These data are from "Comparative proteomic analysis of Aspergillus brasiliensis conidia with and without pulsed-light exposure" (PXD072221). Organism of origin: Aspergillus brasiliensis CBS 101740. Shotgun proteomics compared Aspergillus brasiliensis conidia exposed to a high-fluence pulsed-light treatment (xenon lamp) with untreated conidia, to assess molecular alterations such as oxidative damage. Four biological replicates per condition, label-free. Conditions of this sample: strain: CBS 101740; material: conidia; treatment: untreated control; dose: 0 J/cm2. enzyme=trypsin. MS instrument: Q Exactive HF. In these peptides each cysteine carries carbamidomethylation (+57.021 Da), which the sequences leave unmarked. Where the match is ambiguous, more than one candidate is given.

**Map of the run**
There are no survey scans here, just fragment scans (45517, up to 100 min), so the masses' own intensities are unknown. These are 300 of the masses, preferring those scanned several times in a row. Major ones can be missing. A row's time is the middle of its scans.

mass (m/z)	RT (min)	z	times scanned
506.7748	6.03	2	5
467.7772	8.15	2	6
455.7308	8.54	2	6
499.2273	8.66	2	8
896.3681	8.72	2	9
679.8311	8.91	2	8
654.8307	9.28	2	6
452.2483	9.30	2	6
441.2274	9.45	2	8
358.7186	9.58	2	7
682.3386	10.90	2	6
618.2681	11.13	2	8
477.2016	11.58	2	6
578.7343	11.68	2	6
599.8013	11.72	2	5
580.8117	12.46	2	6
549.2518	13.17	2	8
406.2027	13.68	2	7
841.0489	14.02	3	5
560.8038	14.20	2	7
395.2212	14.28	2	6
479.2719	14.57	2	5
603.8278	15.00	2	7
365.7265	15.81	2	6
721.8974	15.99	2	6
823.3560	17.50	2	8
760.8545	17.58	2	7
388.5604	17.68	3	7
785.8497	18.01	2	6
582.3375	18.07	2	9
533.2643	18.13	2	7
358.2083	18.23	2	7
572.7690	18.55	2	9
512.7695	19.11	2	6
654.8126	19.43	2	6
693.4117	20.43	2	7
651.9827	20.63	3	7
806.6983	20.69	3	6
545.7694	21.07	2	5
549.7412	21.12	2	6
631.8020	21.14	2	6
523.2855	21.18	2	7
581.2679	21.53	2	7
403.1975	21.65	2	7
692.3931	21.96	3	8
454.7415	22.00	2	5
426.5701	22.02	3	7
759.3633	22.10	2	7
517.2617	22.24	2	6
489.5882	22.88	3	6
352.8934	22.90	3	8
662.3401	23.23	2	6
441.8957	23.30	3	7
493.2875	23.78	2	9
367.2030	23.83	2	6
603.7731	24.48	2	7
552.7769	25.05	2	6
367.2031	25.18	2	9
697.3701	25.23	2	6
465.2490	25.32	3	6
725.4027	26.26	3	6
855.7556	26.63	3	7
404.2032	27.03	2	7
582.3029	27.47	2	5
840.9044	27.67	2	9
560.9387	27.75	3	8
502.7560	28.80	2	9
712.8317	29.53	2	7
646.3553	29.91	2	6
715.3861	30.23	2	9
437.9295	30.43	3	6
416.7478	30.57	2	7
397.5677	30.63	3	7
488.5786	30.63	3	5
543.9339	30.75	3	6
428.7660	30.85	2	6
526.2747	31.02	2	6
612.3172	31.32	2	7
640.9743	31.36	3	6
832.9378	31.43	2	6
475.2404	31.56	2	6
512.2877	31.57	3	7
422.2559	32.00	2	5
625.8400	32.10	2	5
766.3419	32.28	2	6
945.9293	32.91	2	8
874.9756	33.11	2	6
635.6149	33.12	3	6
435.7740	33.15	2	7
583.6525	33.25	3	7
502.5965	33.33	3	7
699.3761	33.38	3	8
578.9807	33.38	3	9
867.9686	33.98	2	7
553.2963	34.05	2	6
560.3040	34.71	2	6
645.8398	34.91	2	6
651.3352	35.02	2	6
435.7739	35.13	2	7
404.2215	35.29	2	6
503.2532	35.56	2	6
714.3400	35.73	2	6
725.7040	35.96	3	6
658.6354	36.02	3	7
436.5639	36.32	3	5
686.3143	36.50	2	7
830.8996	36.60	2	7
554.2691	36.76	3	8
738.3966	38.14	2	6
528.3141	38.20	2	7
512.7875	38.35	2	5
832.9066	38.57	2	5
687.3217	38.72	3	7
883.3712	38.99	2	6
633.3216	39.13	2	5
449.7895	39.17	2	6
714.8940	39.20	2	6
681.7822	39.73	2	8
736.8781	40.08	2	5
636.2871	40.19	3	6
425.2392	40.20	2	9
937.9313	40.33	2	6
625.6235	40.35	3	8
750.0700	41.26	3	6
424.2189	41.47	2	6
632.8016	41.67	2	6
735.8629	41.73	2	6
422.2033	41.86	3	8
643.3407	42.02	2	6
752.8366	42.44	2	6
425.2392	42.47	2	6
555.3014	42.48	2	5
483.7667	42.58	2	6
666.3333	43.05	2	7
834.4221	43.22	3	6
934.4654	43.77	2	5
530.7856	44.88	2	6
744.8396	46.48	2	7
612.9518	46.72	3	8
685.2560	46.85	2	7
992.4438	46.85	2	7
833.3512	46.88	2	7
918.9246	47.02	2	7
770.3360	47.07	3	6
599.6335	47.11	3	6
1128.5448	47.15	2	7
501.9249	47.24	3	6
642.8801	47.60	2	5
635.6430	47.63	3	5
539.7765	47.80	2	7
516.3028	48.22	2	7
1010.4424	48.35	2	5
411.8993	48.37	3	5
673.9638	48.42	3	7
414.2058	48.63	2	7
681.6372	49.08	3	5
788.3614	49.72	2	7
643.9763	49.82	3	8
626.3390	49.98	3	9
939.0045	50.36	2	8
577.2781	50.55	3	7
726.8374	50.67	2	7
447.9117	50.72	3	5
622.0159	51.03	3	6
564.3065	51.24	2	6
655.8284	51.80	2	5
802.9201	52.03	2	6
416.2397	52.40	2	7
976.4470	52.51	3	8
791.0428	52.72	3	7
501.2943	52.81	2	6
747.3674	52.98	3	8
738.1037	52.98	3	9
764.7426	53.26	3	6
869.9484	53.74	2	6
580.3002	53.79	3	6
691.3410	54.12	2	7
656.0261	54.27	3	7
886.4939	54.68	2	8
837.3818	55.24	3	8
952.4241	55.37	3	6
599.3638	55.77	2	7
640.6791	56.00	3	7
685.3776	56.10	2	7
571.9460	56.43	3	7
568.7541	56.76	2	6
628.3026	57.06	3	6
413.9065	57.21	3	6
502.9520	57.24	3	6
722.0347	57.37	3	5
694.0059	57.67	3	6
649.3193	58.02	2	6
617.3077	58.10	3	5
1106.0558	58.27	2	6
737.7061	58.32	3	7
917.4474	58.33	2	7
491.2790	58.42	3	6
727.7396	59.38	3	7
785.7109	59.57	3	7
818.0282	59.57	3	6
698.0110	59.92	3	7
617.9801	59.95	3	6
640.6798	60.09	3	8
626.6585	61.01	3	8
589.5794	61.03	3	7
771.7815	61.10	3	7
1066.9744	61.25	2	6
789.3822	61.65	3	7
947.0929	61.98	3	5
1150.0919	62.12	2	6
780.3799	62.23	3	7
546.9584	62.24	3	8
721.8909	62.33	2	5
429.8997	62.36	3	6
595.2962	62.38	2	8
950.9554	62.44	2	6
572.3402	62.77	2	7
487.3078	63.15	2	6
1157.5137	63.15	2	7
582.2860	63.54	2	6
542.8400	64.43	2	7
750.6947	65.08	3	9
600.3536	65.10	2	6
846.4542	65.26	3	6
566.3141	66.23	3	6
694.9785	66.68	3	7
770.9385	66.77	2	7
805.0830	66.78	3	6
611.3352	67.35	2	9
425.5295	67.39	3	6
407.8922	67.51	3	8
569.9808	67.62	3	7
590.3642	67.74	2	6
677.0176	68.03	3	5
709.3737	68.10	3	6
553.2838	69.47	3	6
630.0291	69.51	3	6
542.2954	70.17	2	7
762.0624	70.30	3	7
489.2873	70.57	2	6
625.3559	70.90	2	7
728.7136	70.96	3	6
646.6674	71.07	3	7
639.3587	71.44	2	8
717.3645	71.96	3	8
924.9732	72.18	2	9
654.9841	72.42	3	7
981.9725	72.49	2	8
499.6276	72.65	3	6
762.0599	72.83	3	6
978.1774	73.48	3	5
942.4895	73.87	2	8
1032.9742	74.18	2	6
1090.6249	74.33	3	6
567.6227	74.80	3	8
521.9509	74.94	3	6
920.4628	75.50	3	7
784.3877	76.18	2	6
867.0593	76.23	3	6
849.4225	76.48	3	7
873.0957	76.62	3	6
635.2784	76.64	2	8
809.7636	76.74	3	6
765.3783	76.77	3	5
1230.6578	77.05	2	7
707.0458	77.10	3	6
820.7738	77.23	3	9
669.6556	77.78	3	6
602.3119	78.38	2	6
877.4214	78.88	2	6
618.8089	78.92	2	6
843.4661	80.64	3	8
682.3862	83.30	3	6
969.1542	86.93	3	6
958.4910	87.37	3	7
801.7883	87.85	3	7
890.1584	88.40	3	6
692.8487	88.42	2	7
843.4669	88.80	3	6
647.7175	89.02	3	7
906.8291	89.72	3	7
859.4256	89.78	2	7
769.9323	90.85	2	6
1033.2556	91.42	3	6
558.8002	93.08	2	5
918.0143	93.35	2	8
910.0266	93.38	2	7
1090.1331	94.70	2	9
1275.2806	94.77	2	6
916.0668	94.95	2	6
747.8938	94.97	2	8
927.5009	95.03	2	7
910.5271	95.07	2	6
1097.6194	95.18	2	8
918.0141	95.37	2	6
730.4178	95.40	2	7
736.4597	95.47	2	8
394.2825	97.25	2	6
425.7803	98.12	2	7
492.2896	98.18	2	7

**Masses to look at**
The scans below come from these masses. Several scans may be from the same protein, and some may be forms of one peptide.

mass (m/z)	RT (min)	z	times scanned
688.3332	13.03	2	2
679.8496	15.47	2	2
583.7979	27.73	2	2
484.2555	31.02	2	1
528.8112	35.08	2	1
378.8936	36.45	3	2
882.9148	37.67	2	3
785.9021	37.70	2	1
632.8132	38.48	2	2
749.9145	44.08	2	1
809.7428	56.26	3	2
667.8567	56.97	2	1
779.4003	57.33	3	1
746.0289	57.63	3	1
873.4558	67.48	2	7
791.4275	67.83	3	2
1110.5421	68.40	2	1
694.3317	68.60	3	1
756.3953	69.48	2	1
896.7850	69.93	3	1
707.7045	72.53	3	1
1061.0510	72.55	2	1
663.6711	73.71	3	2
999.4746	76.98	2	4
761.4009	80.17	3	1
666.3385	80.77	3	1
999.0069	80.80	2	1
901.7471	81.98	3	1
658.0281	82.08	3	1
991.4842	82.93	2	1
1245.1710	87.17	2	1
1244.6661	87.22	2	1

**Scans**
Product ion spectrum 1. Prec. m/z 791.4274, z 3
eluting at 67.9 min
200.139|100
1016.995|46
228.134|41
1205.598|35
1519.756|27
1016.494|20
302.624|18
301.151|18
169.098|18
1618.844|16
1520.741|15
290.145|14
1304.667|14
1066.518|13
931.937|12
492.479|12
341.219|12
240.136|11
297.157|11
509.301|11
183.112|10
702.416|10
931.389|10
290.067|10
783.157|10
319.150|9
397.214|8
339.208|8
Peptide: NILNSVLVNTVSSEAEVEQAKK (prob. 0.90)
Source protein: Coatomer subunit alpha (ASPBRDRAFT_196184, A0A1L9UK38)
Assigned peaks: 702.416 = y6 | 1205.598 = y11 | 1304.667 = y12 | 1519.756 = y14 | 1618.844 = y15 | 228.134 = b2 | 341.219 = b3 | 200.139 = a2 | 301.151 = int(NSV)

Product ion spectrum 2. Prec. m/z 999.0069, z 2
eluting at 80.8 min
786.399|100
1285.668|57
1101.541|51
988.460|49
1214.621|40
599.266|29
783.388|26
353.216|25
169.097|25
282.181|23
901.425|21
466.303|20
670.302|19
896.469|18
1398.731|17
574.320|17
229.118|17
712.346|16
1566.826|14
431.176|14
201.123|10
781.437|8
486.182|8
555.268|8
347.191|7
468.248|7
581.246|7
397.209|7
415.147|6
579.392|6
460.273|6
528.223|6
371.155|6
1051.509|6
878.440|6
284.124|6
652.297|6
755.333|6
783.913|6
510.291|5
Peptide: IDSDPALALLSDPDNLEAK (prob. 0.99)
Source protein: 26S proteasome regulatory subunit RPN1 (ASPBRDRAFT_128498, A0A1L9UFP5)
Assigned peaks: 347.191 = y3 | 460.273 = y4 | 574.320 = y5 | 786.399 = y7 | 901.425 = y8 | 988.460 = y9 | 1101.541 = y10 | 1214.621 = y11 | 1285.668 = y12 | 1398.731 = y13 | 1566.826 = y15 | 783.913 = y15(2+) | 229.118 = b2 | 431.176 = b4 | 528.223 = b5 | 599.266 = b6 | 712.346 = b7 | 783.388 = b8 | 896.469 = b9 | 581.246 = b6-H2O | 201.123 = a2 | 169.097 = int(PA) | 282.181 = int(PAL) | 284.124 = int(DPA) | 353.216 = int(PALA) | 371.155 = int(SDPA) | 397.209 = int(DPAL) | 415.147 = int(DSDP) | 466.303 = int(PALAL)

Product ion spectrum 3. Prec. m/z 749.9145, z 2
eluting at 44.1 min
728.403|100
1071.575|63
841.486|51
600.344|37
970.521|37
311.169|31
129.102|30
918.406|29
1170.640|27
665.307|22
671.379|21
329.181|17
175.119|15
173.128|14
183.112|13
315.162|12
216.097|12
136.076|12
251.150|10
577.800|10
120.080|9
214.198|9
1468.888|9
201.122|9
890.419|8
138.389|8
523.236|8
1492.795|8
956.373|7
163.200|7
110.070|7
Peptide: ISQVTEIGAPASGLR (prob. 0.99)
Source protein: Coatomer subunit alpha (ASPBRDRAFT_196184, A0A1L9UK38)
Assigned peaks: 175.119 = y1 | 600.344 = y6 | 671.379 = y7 | 728.403 = y8 | 841.486 = y9 | 970.521 = y10 | 1071.575 = y11 | 1170.640 = y12 | 201.122 = b2 | 329.181 = b3 | 183.112 = b2-H2O | 311.169 = b3-H2O | 173.128 = a2 | 216.097 = int(SQ)

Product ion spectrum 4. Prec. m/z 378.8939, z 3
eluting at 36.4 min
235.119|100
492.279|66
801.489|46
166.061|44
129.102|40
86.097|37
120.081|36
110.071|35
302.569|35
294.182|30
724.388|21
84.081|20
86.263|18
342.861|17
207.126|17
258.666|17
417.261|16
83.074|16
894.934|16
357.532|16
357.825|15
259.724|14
Peptide: VPHPIVPTFK (prob. 0.90)
Source protein: Coatomer subunit alpha (ASPBRDRAFT_196184, A0A1L9UK38)
Assigned peaks: 294.182 = y2 | 492.279 = y4 | 801.489 = y7 | 129.102 = y1-H2O | 84.081 = imm. K-NH3 | 86.097 = imm. L/I | 110.071 = imm. H | 120.081 = imm. F

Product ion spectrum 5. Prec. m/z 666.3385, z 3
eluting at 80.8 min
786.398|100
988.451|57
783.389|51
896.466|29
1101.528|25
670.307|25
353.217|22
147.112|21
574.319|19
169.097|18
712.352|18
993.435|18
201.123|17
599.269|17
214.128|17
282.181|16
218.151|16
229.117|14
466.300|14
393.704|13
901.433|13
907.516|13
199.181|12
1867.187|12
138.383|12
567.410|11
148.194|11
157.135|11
The same neutral mass as scan 2, in a different charge state and at about the same time. Recurring here: that scan's b7, b8, b9, y5, y7, y8, y9 and y10.
Peptide: IDSDPALALLSDPDNLEAK (prob. 0.99)
Source protein: 26S proteasome regulatory subunit RPN1 (ASPBRDRAFT_128498, A0A1L9UFP5)
Assigned peaks: 147.112 = y1 | 218.151 = y2 | 574.319 = y5 | 786.398 = y7 | 393.704 = y7(2+) | 901.433 = y8 | 988.451 = y9 | 1101.528 = y10 | 229.117 = b2 | 599.269 = b6 | 712.352 = b7 | 783.389 = b8 | 896.466 = b9 | 201.123 = a2 | 169.097 = int(PA) | 282.181 = int(PAL) | 353.217 = int(PALA) | 466.300 = int(PALAL)

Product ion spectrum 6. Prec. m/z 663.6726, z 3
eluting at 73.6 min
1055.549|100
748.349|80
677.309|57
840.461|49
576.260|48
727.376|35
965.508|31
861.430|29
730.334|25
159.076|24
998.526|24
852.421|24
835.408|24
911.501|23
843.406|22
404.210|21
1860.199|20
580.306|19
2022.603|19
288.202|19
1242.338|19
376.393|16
Peptide: NFDKLSFLYLATGDQEK (prob. 0.90)
Source protein: Coatomer subunit alpha (ASPBRDRAFT_196184, A0A1L9UK38)
Assigned peaks: 404.210 = y3 | 576.260 = y5 | 677.309 = y6 | 748.349 = y7 | 861.430 = y8 | 852.421 = b7 | 965.508 = b8 | 730.334 = y7-H2O | 835.408 = b7-NH3 | 727.376 = b13-NH3(2+) | 159.076 = int(TG)

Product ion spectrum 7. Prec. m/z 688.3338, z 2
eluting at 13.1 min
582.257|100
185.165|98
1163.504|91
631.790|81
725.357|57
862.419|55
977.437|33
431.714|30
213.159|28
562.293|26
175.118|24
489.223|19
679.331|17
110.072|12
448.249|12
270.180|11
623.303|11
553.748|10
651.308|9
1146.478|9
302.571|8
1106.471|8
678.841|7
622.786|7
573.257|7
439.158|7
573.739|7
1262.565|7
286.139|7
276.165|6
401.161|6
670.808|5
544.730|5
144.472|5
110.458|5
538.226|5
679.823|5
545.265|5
Peptide: IVGEDHYNTATR (prob. 0.99)
Source protein: ATP synthase subunit beta (ASPBRDRAFT_228390, A0A1L9UZR1)
Assigned peaks: 175.118 = y1 | 276.165 = y2 | 448.249 = y4 | 562.293 = y5 | 725.357 = y6 | 862.419 = y7 | 431.714 = y7(2+) | 977.437 = y8 | 489.223 = y8(2+) | 1106.471 = y9 | 553.748 = y9(2+) | 1163.504 = y10 | 582.257 = y10(2+) | 1262.565 = y11 | 631.790 = y11(2+) | 213.159 = b2 | 270.180 = b3 | 651.308 = b6 | 545.265 = y5-NH3 | 1146.478 = y10-NH3 | 573.257 = y10-H2O(2+) | 573.739 = y10-NH3(2+) | 622.786 = y11-H2O(2+) | 185.165 = a2 | 679.331 = p-H2O(2+) | 679.823 = p-NH3(2+) | 286.139 = int(VGE) | 439.158 = int(GEDH) | 110.072 = imm. H

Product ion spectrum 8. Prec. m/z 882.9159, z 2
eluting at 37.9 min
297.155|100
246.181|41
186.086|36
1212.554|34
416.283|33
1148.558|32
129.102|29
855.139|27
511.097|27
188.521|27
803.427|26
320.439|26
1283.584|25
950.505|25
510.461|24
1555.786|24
Peptide: ANPAQADM(ox)FGNTDAVVK (prob. 0.90)
Source protein: Coatomer subunit alpha (ASPBRDRAFT_196184, A0A1L9UK38)
Assigned peaks: 246.181 = y2 | 416.283 = y4 | 803.427 = y8 | 950.505 = y9 | 1212.554 = y11 | 1283.584 = y12 | 186.086 = b2 | 129.102 = y1-H2O | 1148.558 = y11-CH4SO | 297.155 = int(PAQ)

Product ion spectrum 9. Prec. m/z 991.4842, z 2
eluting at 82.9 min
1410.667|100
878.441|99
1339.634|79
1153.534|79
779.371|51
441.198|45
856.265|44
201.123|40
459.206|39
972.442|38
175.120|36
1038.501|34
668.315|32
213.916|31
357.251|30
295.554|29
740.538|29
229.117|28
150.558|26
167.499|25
Peptide: DLETIASVDLQEGYAAMR (prob. 0.90)
Source protein: Coatomer subunit alpha (ASPBRDRAFT_196184, A0A1L9UK38)
Assigned peaks: 175.120 = y1 | 668.315 = y6 | 1038.501 = y9 | 1153.534 = y10 | 1339.634 = y12 | 1410.667 = y13 | 229.117 = b2 | 459.206 = b4 | 441.198 = b4-H2O | 201.123 = a2

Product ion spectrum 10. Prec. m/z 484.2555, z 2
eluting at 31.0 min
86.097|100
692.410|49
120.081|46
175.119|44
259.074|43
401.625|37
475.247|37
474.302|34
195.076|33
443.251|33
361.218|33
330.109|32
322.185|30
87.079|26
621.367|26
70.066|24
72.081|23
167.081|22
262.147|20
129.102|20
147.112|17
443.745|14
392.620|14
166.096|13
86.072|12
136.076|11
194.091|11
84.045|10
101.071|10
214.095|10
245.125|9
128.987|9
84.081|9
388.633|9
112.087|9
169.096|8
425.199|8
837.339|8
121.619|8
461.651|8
Peptide: QM(ox)AFLVSR (prob. 0.99)
Source protein: 26S proteasome regulatory subunit RPN1 (ASPBRDRAFT_128498, A0A1L9UFP5)
Assigned peaks: 175.119 = y1 | 262.147 = y2 | 361.218 = y3 | 474.302 = y4 | 621.367 = y5 | 692.410 = y6 | 245.125 = y2-NH3 | 259.074 = b2-NH3 | 330.109 = b3-NH3 | 101.071 = a1 | 475.247 = p-H2O(2+) | 72.081 = imm. V | 84.045 = imm. Q-NH3 | 86.097 = imm. L/I | 112.087 = imm. R-NH3 | 120.081 = imm. F

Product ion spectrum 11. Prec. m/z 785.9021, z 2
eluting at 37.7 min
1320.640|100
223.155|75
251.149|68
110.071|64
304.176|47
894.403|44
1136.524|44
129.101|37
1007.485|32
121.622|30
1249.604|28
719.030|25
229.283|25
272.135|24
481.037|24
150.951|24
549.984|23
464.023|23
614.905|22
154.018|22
Peptide: HLALEIGQEYQNR (prob. 0.90)
Source protein: 26S proteasome regulatory subunit RPN1 (ASPBRDRAFT_128498, A0A1L9UFP5)
Assigned peaks: 894.403 = y7 | 1007.485 = y8 | 1136.524 = y9 | 1249.604 = y10 | 1320.640 = y11 | 251.149 = b2 | 272.135 = y2-NH3 | 304.176 = b3-H2O | 223.155 = a2 | 110.071 = imm. H

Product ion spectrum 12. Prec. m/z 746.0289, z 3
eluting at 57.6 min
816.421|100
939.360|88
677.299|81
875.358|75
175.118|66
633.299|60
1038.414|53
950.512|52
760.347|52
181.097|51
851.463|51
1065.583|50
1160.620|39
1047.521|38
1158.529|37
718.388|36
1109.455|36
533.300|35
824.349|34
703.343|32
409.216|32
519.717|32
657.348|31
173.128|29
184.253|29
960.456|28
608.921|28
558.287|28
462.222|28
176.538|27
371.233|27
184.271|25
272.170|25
Peptide: IPSAVGYQPTLAVDM(ox)GGMQER (prob. 0.90)
Source protein: ATP synthase subunit beta (ASPBRDRAFT_228390, A0A1L9UZR1)
Assigned peaks: 175.118 = y1 | 677.299 = y6 | 939.360 = y8 | 1038.414 = y9 | 519.717 = y9(2+) | 1109.455 = y10 | 816.421 = b8 | 875.358 = y8-CH4SO

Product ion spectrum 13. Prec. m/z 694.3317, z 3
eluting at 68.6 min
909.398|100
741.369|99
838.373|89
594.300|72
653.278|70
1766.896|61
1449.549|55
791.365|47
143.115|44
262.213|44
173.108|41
Peptide: HNLASAFVNAFANAGYGNDK (prob. 0.90)
Source protein: 26S proteasome regulatory subunit RPN1 (ASPBRDRAFT_128498, A0A1L9UFP5)
Assigned peaks: 653.278 = y6 | 838.373 = y8 | 909.398 = y9 | 594.300 = b6 | 741.369 = b7

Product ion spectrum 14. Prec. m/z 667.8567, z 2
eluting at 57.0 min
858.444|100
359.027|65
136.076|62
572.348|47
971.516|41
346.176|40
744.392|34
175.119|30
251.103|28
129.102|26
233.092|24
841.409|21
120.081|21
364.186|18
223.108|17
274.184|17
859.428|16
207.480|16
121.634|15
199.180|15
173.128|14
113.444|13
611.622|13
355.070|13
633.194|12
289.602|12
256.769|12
Peptide: YSLLNGDNGIIR (prob. 0.99)
Source protein: Coatomer subunit alpha (ASPBRDRAFT_196184, A0A1L9UK38)
Assigned peaks: 175.119 = y1 | 572.348 = y5 | 744.392 = y7 | 858.444 = y8 | 971.516 = y9 | 251.103 = b2 | 364.186 = b3 | 841.409 = y8-NH3 | 233.092 = b2-H2O | 346.176 = b3-H2O | 223.108 = a2 | 136.076 = imm. Y

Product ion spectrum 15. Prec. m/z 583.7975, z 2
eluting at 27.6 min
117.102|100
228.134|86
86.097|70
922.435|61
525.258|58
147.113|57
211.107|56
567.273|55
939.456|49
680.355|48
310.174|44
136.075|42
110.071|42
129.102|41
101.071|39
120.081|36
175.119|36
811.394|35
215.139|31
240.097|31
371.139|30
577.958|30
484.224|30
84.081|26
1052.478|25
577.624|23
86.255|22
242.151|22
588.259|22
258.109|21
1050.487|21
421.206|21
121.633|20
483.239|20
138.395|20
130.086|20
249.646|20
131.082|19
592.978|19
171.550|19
Peptide: VQQMLQEYK (prob. 0.99)
Source protein: ATP synthase subunit beta (ASPBRDRAFT_228390, A0A1L9UZR1)
Assigned peaks: 147.113 = y1 | 310.174 = y2 | 567.273 = y4 | 680.355 = y5 | 811.394 = y6 | 939.456 = y7 | 228.134 = b2 | 129.102 = y1-H2O | 130.086 = y1-NH3 | 421.206 = y3-H2O | 922.435 = y7-NH3 | 1050.487 = y8-NH3 | 525.258 = y8-H2O(2+) | 211.107 = b2-NH3 | 240.097 = int(QE-H2O) | 242.151 = int(LQ) | 258.109 = int(QE) | 84.081 = imm. K-NH3 | 86.097 = imm. L/I | 101.071 = imm. Q | 136.075 = imm. Y

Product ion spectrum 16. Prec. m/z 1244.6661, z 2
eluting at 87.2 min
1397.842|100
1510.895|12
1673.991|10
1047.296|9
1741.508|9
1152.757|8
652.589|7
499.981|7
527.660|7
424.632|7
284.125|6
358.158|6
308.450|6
Peptide: AELEDEQYIPLSSTLEGLVILR (prob. 0.60); anything else (prob. 0.40)
Source protein: 26S proteasome regulatory subunit RPN1 (ASPBRDRAFT_128498, A0A1L9UFP5), if the peptide is right
Assigned peaks: 1397.842 = y13 | 1510.895 = y14 | 1673.991 = y15 | 358.158 = int(LED)

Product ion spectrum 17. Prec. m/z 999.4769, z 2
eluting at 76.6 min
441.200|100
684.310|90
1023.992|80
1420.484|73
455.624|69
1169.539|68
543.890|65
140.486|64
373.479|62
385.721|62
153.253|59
Peptide: DLETIASVDLQEGYAAM(ox)R (prob. 0.60); anything else (prob. 0.40)
Source protein: Coatomer subunit alpha (ASPBRDRAFT_196184, A0A1L9UK38), if the peptide is right
Assigned peaks: 684.310 = y6 | 1169.539 = y10 | 441.200 = b4-H2O

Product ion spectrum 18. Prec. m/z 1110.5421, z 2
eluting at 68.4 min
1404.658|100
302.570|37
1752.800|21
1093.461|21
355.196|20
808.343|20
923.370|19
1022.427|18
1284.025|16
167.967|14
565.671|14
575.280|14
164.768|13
Peptide: IPSAVGYQPTLAVDMGGMQER (prob. 0.90)
Source protein: ATP synthase subunit beta (ASPBRDRAFT_228390, A0A1L9UZR1)
Assigned peaks: 808.343 = y7 | 923.370 = y8 | 1022.427 = y9 | 1404.658 = y13 | 1752.800 = y16 | 355.196 = int(PSAV) | 575.280 = int(PSAVGY)

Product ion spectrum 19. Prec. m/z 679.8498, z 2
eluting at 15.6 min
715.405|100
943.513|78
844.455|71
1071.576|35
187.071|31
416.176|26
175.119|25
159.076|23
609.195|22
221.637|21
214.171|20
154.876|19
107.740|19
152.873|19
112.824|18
Peptide: DATGAVEPTDVKR (prob. 0.99)
Source protein: Coatomer subunit alpha (ASPBRDRAFT_196184, A0A1L9UK38)
Assigned peaks: 175.119 = y1 | 715.405 = y6 | 844.455 = y7 | 943.513 = y8 | 1071.576 = y10 | 187.071 = b2 | 416.176 = b5 | 159.076 = a2

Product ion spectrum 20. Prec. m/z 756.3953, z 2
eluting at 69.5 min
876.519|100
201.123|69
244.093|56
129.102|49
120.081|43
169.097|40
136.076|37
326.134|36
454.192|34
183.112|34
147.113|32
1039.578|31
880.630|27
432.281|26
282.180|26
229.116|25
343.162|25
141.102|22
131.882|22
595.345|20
Peptide: EVDQYPLAYLTAK isolated at M+1 (prob. 0.99)
Source protein: Coatomer subunit alpha (ASPBRDRAFT_196184, A0A1L9UK38)
Assigned peaks: 147.113 = y1 | 432.281 = y4 | 595.345 = y5 | 876.519 = y8 | 1039.578 = y9 | 229.116 = b2 | 129.102 = y1-H2O | 326.134 = b3-H2O | 454.192 = b4-H2O | 201.123 = a2 | 244.093 = int(DQ) | 282.180 = int(PLA) | 343.162 = int(VDQ) | 136.076 = imm. Y

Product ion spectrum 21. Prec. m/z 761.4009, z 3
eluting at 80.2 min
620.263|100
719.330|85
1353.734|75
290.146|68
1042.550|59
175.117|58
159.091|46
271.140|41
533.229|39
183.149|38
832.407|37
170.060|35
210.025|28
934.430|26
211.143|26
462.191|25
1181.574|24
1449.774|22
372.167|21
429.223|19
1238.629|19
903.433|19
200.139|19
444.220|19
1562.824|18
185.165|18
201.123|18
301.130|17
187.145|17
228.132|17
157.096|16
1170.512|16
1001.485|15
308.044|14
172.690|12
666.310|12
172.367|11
Peptide: GVNWVSFHPTLPLIVSAGDDR isolated at M+2 (prob. 0.99)
Source protein: Coatomer subunit alpha (ASPBRDRAFT_196184, A0A1L9UK38)
Assigned peaks: 175.117 = y1 | 290.146 = y2 | 462.191 = y4 | 533.229 = y5 | 620.263 = y6 | 719.330 = y7 | 832.407 = y8 | 1042.550 = y10 | 1353.734 = y13 | 157.096 = b2 | 271.140 = b3 | 1238.629 = b11 | 183.149 = int(LP-CO) | 211.143 = int(LP) | 301.130 = int(NW) | 372.167 = int(SFH) | 159.091 = imm. W

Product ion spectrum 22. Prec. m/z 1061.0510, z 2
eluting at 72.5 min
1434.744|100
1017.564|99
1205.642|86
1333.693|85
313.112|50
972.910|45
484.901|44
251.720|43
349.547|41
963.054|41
Peptide: TITGWQTQSTPVLLAYGER (prob. 0.60); anything else (prob. 0.40)
Source protein: 26S proteasome regulatory subunit RPN1 (ASPBRDRAFT_128498, A0A1L9UFP5), if the peptide is right
Assigned peaks: 1017.564 = y9 | 1205.642 = y11 | 1333.693 = y12 | 1434.744 = y13

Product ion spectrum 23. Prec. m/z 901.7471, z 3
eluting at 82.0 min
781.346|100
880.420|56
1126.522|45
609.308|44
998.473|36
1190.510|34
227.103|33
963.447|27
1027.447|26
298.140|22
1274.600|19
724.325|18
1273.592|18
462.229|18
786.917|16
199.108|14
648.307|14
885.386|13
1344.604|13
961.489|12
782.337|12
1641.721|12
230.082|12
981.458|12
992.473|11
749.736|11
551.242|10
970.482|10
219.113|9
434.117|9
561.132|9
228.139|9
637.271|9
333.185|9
Peptide: AIINGEGDDLPEAAFYM(ox)VGDFESAR (prob. 0.90)
Source protein: ATP synthase subunit beta (ASPBRDRAFT_228390, A0A1L9UZR1)
Assigned peaks: 333.185 = y3 | 462.229 = y4 | 724.325 = y6 | 781.346 = y7 | 880.420 = y8 | 1027.447 = y9 | 1190.510 = y10 | 885.386 = b9 | 998.473 = b10 | 963.447 = y9-CH4SO | 981.458 = b10-NH3 | 970.482 = a10 | 199.108 = int(PE-CO) | 219.113 = int(AF) | 227.103 = int(PE) | 298.140 = int(PEA)

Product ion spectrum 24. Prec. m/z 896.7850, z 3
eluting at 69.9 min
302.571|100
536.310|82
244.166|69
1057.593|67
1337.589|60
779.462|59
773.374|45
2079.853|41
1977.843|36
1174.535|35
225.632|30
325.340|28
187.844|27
Peptide: YTDISTHLDQYIQSQNPPLIDPK isolated at M+2 (prob. 0.55); anything else (prob. 0.45)
Source protein: SUI1 domain-containing protein (ASPBRDRAFT_194597, A0A1L9UPN3), if the peptide is right
Assigned peaks: 244.166 = y2 | 779.462 = y7 | 1174.535 = b10 | 1337.589 = b11 | 536.310 = int(PPLID)

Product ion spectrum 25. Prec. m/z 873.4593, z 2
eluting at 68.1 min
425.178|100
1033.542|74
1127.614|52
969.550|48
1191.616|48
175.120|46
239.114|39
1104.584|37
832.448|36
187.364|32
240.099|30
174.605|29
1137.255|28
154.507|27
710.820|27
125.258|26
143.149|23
Peptide: unknown

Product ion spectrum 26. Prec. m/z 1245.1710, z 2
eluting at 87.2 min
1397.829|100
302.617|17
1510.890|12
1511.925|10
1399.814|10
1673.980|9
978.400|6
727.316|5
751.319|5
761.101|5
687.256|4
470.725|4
Peptide: AELEDEQYIPLSSTLEGLVILR isolated at M+1 (prob. 0.60); anything else (prob. 0.40)
Source protein: 26S proteasome regulatory subunit RPN1 (ASPBRDRAFT_128498, A0A1L9UFP5), if the peptide is right
Assigned peaks: 1397.829 = y13 | 1673.980 = y15 | 978.400 = b8

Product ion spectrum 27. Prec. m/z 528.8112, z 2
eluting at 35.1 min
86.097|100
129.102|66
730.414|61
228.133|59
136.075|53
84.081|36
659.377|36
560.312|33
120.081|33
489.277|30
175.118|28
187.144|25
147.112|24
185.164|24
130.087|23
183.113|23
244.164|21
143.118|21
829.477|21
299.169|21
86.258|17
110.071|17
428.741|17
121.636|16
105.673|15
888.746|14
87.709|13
Peptide: GAVVAVASLNR (prob. 0.99)
Source protein: SUI1 domain-containing protein (ASPBRDRAFT_194597, A0A1L9UPN3)
Assigned peaks: 175.118 = y1 | 489.277 = y4 | 560.312 = y5 | 659.377 = y6 | 730.414 = y7 | 829.477 = y8 | 228.133 = b3 | 86.097 = imm. L/I

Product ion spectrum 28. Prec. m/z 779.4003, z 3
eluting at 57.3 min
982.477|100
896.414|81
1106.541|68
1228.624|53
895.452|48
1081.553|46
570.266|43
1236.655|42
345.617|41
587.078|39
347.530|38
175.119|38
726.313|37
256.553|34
Peptide: GIDFHPTQPLFVSGGDDYKIK isolated at M+2 (prob. 0.90)
Source protein: Coatomer subunit alpha (ASPBRDRAFT_196184, A0A1L9UK38)
Assigned peaks: 895.452 = y8 | 982.477 = y9 | 1081.553 = y10 | 1228.624 = y11 | 570.266 = b5 | 896.414 = b8 | 1106.541 = b10

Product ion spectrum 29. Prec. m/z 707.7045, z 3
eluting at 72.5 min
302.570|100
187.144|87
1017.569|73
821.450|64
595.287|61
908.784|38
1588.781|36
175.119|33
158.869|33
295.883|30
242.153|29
Peptide: TITGWQTQSTPVLLAYGER (prob. 0.60); anything else (prob. 0.40)
Source protein: 26S proteasome regulatory subunit RPN1 (ASPBRDRAFT_128498, A0A1L9UFP5), if the peptide is right
Assigned peaks: 175.119 = y1 | 595.287 = y5 | 821.450 = y7 | 1017.569 = y9 | 187.144 = a2

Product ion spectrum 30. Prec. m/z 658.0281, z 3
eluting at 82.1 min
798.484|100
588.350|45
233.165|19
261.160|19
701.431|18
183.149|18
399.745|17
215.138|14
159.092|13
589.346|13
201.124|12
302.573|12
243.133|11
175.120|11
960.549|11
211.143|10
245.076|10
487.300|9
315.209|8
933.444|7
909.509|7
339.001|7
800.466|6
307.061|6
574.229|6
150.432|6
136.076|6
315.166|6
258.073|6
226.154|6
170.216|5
Peptide: FLVTLDEDLQPLTVNVR (prob. 0.90)
Source protein: 26S proteasome regulatory subunit RPN1 (ASPBRDRAFT_128498, A0A1L9UFP5)
Assigned peaks: 175.120 = y1 | 487.300 = y4 | 588.350 = y5 | 701.431 = y6 | 798.484 = y7 | 399.745 = y7(2+) | 261.160 = b2 | 909.509 = y8-NH3 | 233.165 = a2 | 183.149 = int(PL-CO) | 201.124 = int(VT) | 211.143 = int(PL) | 215.138 = int(TL) | 245.076 = int(DE) | 315.166 = int(TVN)

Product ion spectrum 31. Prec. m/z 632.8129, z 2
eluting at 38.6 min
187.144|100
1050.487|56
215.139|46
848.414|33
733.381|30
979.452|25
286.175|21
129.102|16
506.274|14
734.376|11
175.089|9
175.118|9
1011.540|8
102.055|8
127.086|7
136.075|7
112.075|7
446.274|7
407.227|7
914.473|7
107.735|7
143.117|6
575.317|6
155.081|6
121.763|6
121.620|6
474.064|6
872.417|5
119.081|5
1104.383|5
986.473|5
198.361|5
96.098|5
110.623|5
Peptide: TIAMDGTEGLTR (prob. 0.99)
Source protein: ATP synthase subunit beta (ASPBRDRAFT_228390, A0A1L9UZR1)
Assigned peaks: 175.118 = y1 | 446.274 = y4 | 575.317 = y5 | 733.381 = y7 | 848.414 = y8 | 979.452 = y9 | 1050.487 = y10 | 215.139 = b2 | 286.175 = b3 | 187.144 = a2 | 102.055 = imm. E

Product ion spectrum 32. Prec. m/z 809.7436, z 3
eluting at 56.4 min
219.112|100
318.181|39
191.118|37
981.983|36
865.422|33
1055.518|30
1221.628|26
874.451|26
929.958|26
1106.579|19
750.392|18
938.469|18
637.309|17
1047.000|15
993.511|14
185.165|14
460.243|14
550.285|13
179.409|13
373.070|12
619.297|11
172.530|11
Peptide: FAVFSQGNQQVDIKDLSNSTTK (prob. 0.99)
Source protein: Coatomer subunit alpha (ASPBRDRAFT_196184, A0A1L9UK38)
Assigned peaks: 550.285 = y5 | 637.309 = y6 | 750.392 = y7 | 865.422 = y8 | 993.511 = y9 | 1221.628 = y11 | 874.451 = y16(2+) | 938.469 = y17(2+) | 981.983 = y18(2+) | 1055.518 = y19(2+) | 219.112 = b2 | 318.181 = b3 | 619.297 = y6-H2O | 929.958 = y17-NH3(2+) | 1047.000 = y19-NH3(2+) | 191.118 = a2

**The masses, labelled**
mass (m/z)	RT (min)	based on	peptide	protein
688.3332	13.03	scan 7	IVGEDHYNTATR	ATP synthase subunit beta (A0A1L9UZR1)
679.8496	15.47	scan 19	DATGAVEPTDVKR	Coatomer subunit alpha (A0A1L9UK38)
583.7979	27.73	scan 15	VQQMLQEYK	ATP synthase subunit beta (A0A1L9UZR1)
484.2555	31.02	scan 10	QM(ox)AFLVSR	26S proteasome regulatory subunit RPN1 (A0A1L9UFP5)
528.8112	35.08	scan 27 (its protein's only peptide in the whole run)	GAVVAVASLNR	SUI1 domain-containing protein (A0A1L9UPN3) (rests on one peptide)
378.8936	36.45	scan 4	VPHPIVPTFK	Coatomer subunit alpha (A0A1L9UK38)
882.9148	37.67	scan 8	ANPAQADM(ox)FGNTDAVVK	Coatomer subunit alpha (A0A1L9UK38)
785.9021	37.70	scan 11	HLALEIGQEYQNR	26S proteasome regulatory subunit RPN1 (A0A1L9UFP5)
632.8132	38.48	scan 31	TIAMDGTEGLTR	ATP synthase subunit beta (A0A1L9UZR1)
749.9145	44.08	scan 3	ISQVTEIGAPASGLR	Coatomer subunit alpha (A0A1L9UK38)
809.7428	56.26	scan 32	FAVFSQGNQQVDIKDLSNSTTK	Coatomer subunit alpha (A0A1L9UK38)
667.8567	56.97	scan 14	YSLLNGDNGIIR	Coatomer subunit alpha (A0A1L9UK38)
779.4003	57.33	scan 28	GIDFHPTQPLFVSGGDDYKIK isolated at M+2	Coatomer subunit alpha (A0A1L9UK38)
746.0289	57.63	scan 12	IPSAVGYQPTLAVDM(ox)GGMQER	ATP synthase subunit beta (A0A1L9UZR1)
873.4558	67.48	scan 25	no label	-
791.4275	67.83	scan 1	NILNSVLVNTVSSEAEVEQAKK	Coatomer subunit alpha (A0A1L9UK38)
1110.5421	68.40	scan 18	IPSAVGYQPTLAVDMGGMQER	ATP synthase subunit beta (A0A1L9UZR1)
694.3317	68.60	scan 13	HNLASAFVNAFANAGYGNDK	26S proteasome regulatory subunit RPN1 (A0A1L9UFP5)
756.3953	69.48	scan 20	EVDQYPLAYLTAK isolated at M+1	Coatomer subunit alpha (A0A1L9UK38)
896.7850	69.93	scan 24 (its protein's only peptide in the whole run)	YTDISTHLDQYIQSQNPPLIDPK isolated at M+2 (uncertain)	SUI1 domain-containing protein (A0A1L9UPN3), if the peptide is right (rests on one peptide)
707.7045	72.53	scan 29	TITGWQTQSTPVLLAYGER (uncertain)	26S proteasome regulatory subunit RPN1 (A0A1L9UFP5), if the peptide is right
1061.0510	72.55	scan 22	TITGWQTQSTPVLLAYGER (uncertain)	26S proteasome regulatory subunit RPN1 (A0A1L9UFP5), if the peptide is right
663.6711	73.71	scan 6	NFDKLSFLYLATGDQEK	Coatomer subunit alpha (A0A1L9UK38)
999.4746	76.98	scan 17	DLETIASVDLQEGYAAM(ox)R (uncertain)	Coatomer subunit alpha (A0A1L9UK38), if the peptide is right
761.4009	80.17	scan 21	GVNWVSFHPTLPLIVSAGDDR isolated at M+2	Coatomer subunit alpha (A0A1L9UK38)
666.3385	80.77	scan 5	IDSDPALALLSDPDNLEAK	26S proteasome regulatory subunit RPN1 (A0A1L9UFP5)
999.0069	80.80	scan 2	IDSDPALALLSDPDNLEAK	26S proteasome regulatory subunit RPN1 (A0A1L9UFP5)
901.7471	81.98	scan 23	AIINGEGDDLPEAAFYM(ox)VGDFESAR	ATP synthase subunit beta (A0A1L9UZR1)
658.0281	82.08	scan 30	FLVTLDEDLQPLTVNVR	26S proteasome regulatory subunit RPN1 (A0A1L9UFP5)
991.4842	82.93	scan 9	DLETIASVDLQEGYAAMR	Coatomer subunit alpha (A0A1L9UK38)
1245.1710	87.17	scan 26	AELEDEQYIPLSSTLEGLVILR isolated at M+1 (uncertain)	26S proteasome regulatory subunit RPN1 (A0A1L9UFP5), if the peptide is right
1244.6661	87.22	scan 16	AELEDEQYIPLSSTLEGLVILR (uncertain)	26S proteasome regulatory subunit RPN1 (A0A1L9UFP5), if the peptide is right

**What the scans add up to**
- Scans 1, 3, 4, 6, 8, 9, 14, 19, 20, 21, 28 and 32: 12 peptides of Coatomer subunit alpha (ASPBRDRAFT_196184, A0A1L9UK38). These scans cover residues 62-82, 192-208, 217-237, 410-422, 436-457, 563-574, 711-727, 763-775, 808-817, 989-1006, 1019-1040 and 1191-1205 of its 1212 residues. Scan 17 may belong here too.
- Scans 2, 5, 10, 11, 13 and 30: 5 peptides of 26S proteasome regulatory subunit RPN1 (ASPBRDRAFT_128498, A0A1L9UFP5). These scans cover residues 178-190, 309-316, 384-403, 473-491 and 831-847 of its 914 residues. Scans 16, 22, 26 and 29 may belong here too.
- Scans 7, 12, 15, 18, 23 and 31: 5 peptides of ATP synthase subunit beta (ASPBRDRAFT_228390, A0A1L9UZR1). These scans cover residues 98-109, 312-332, 399-419 and 480-504 of its 518 residues.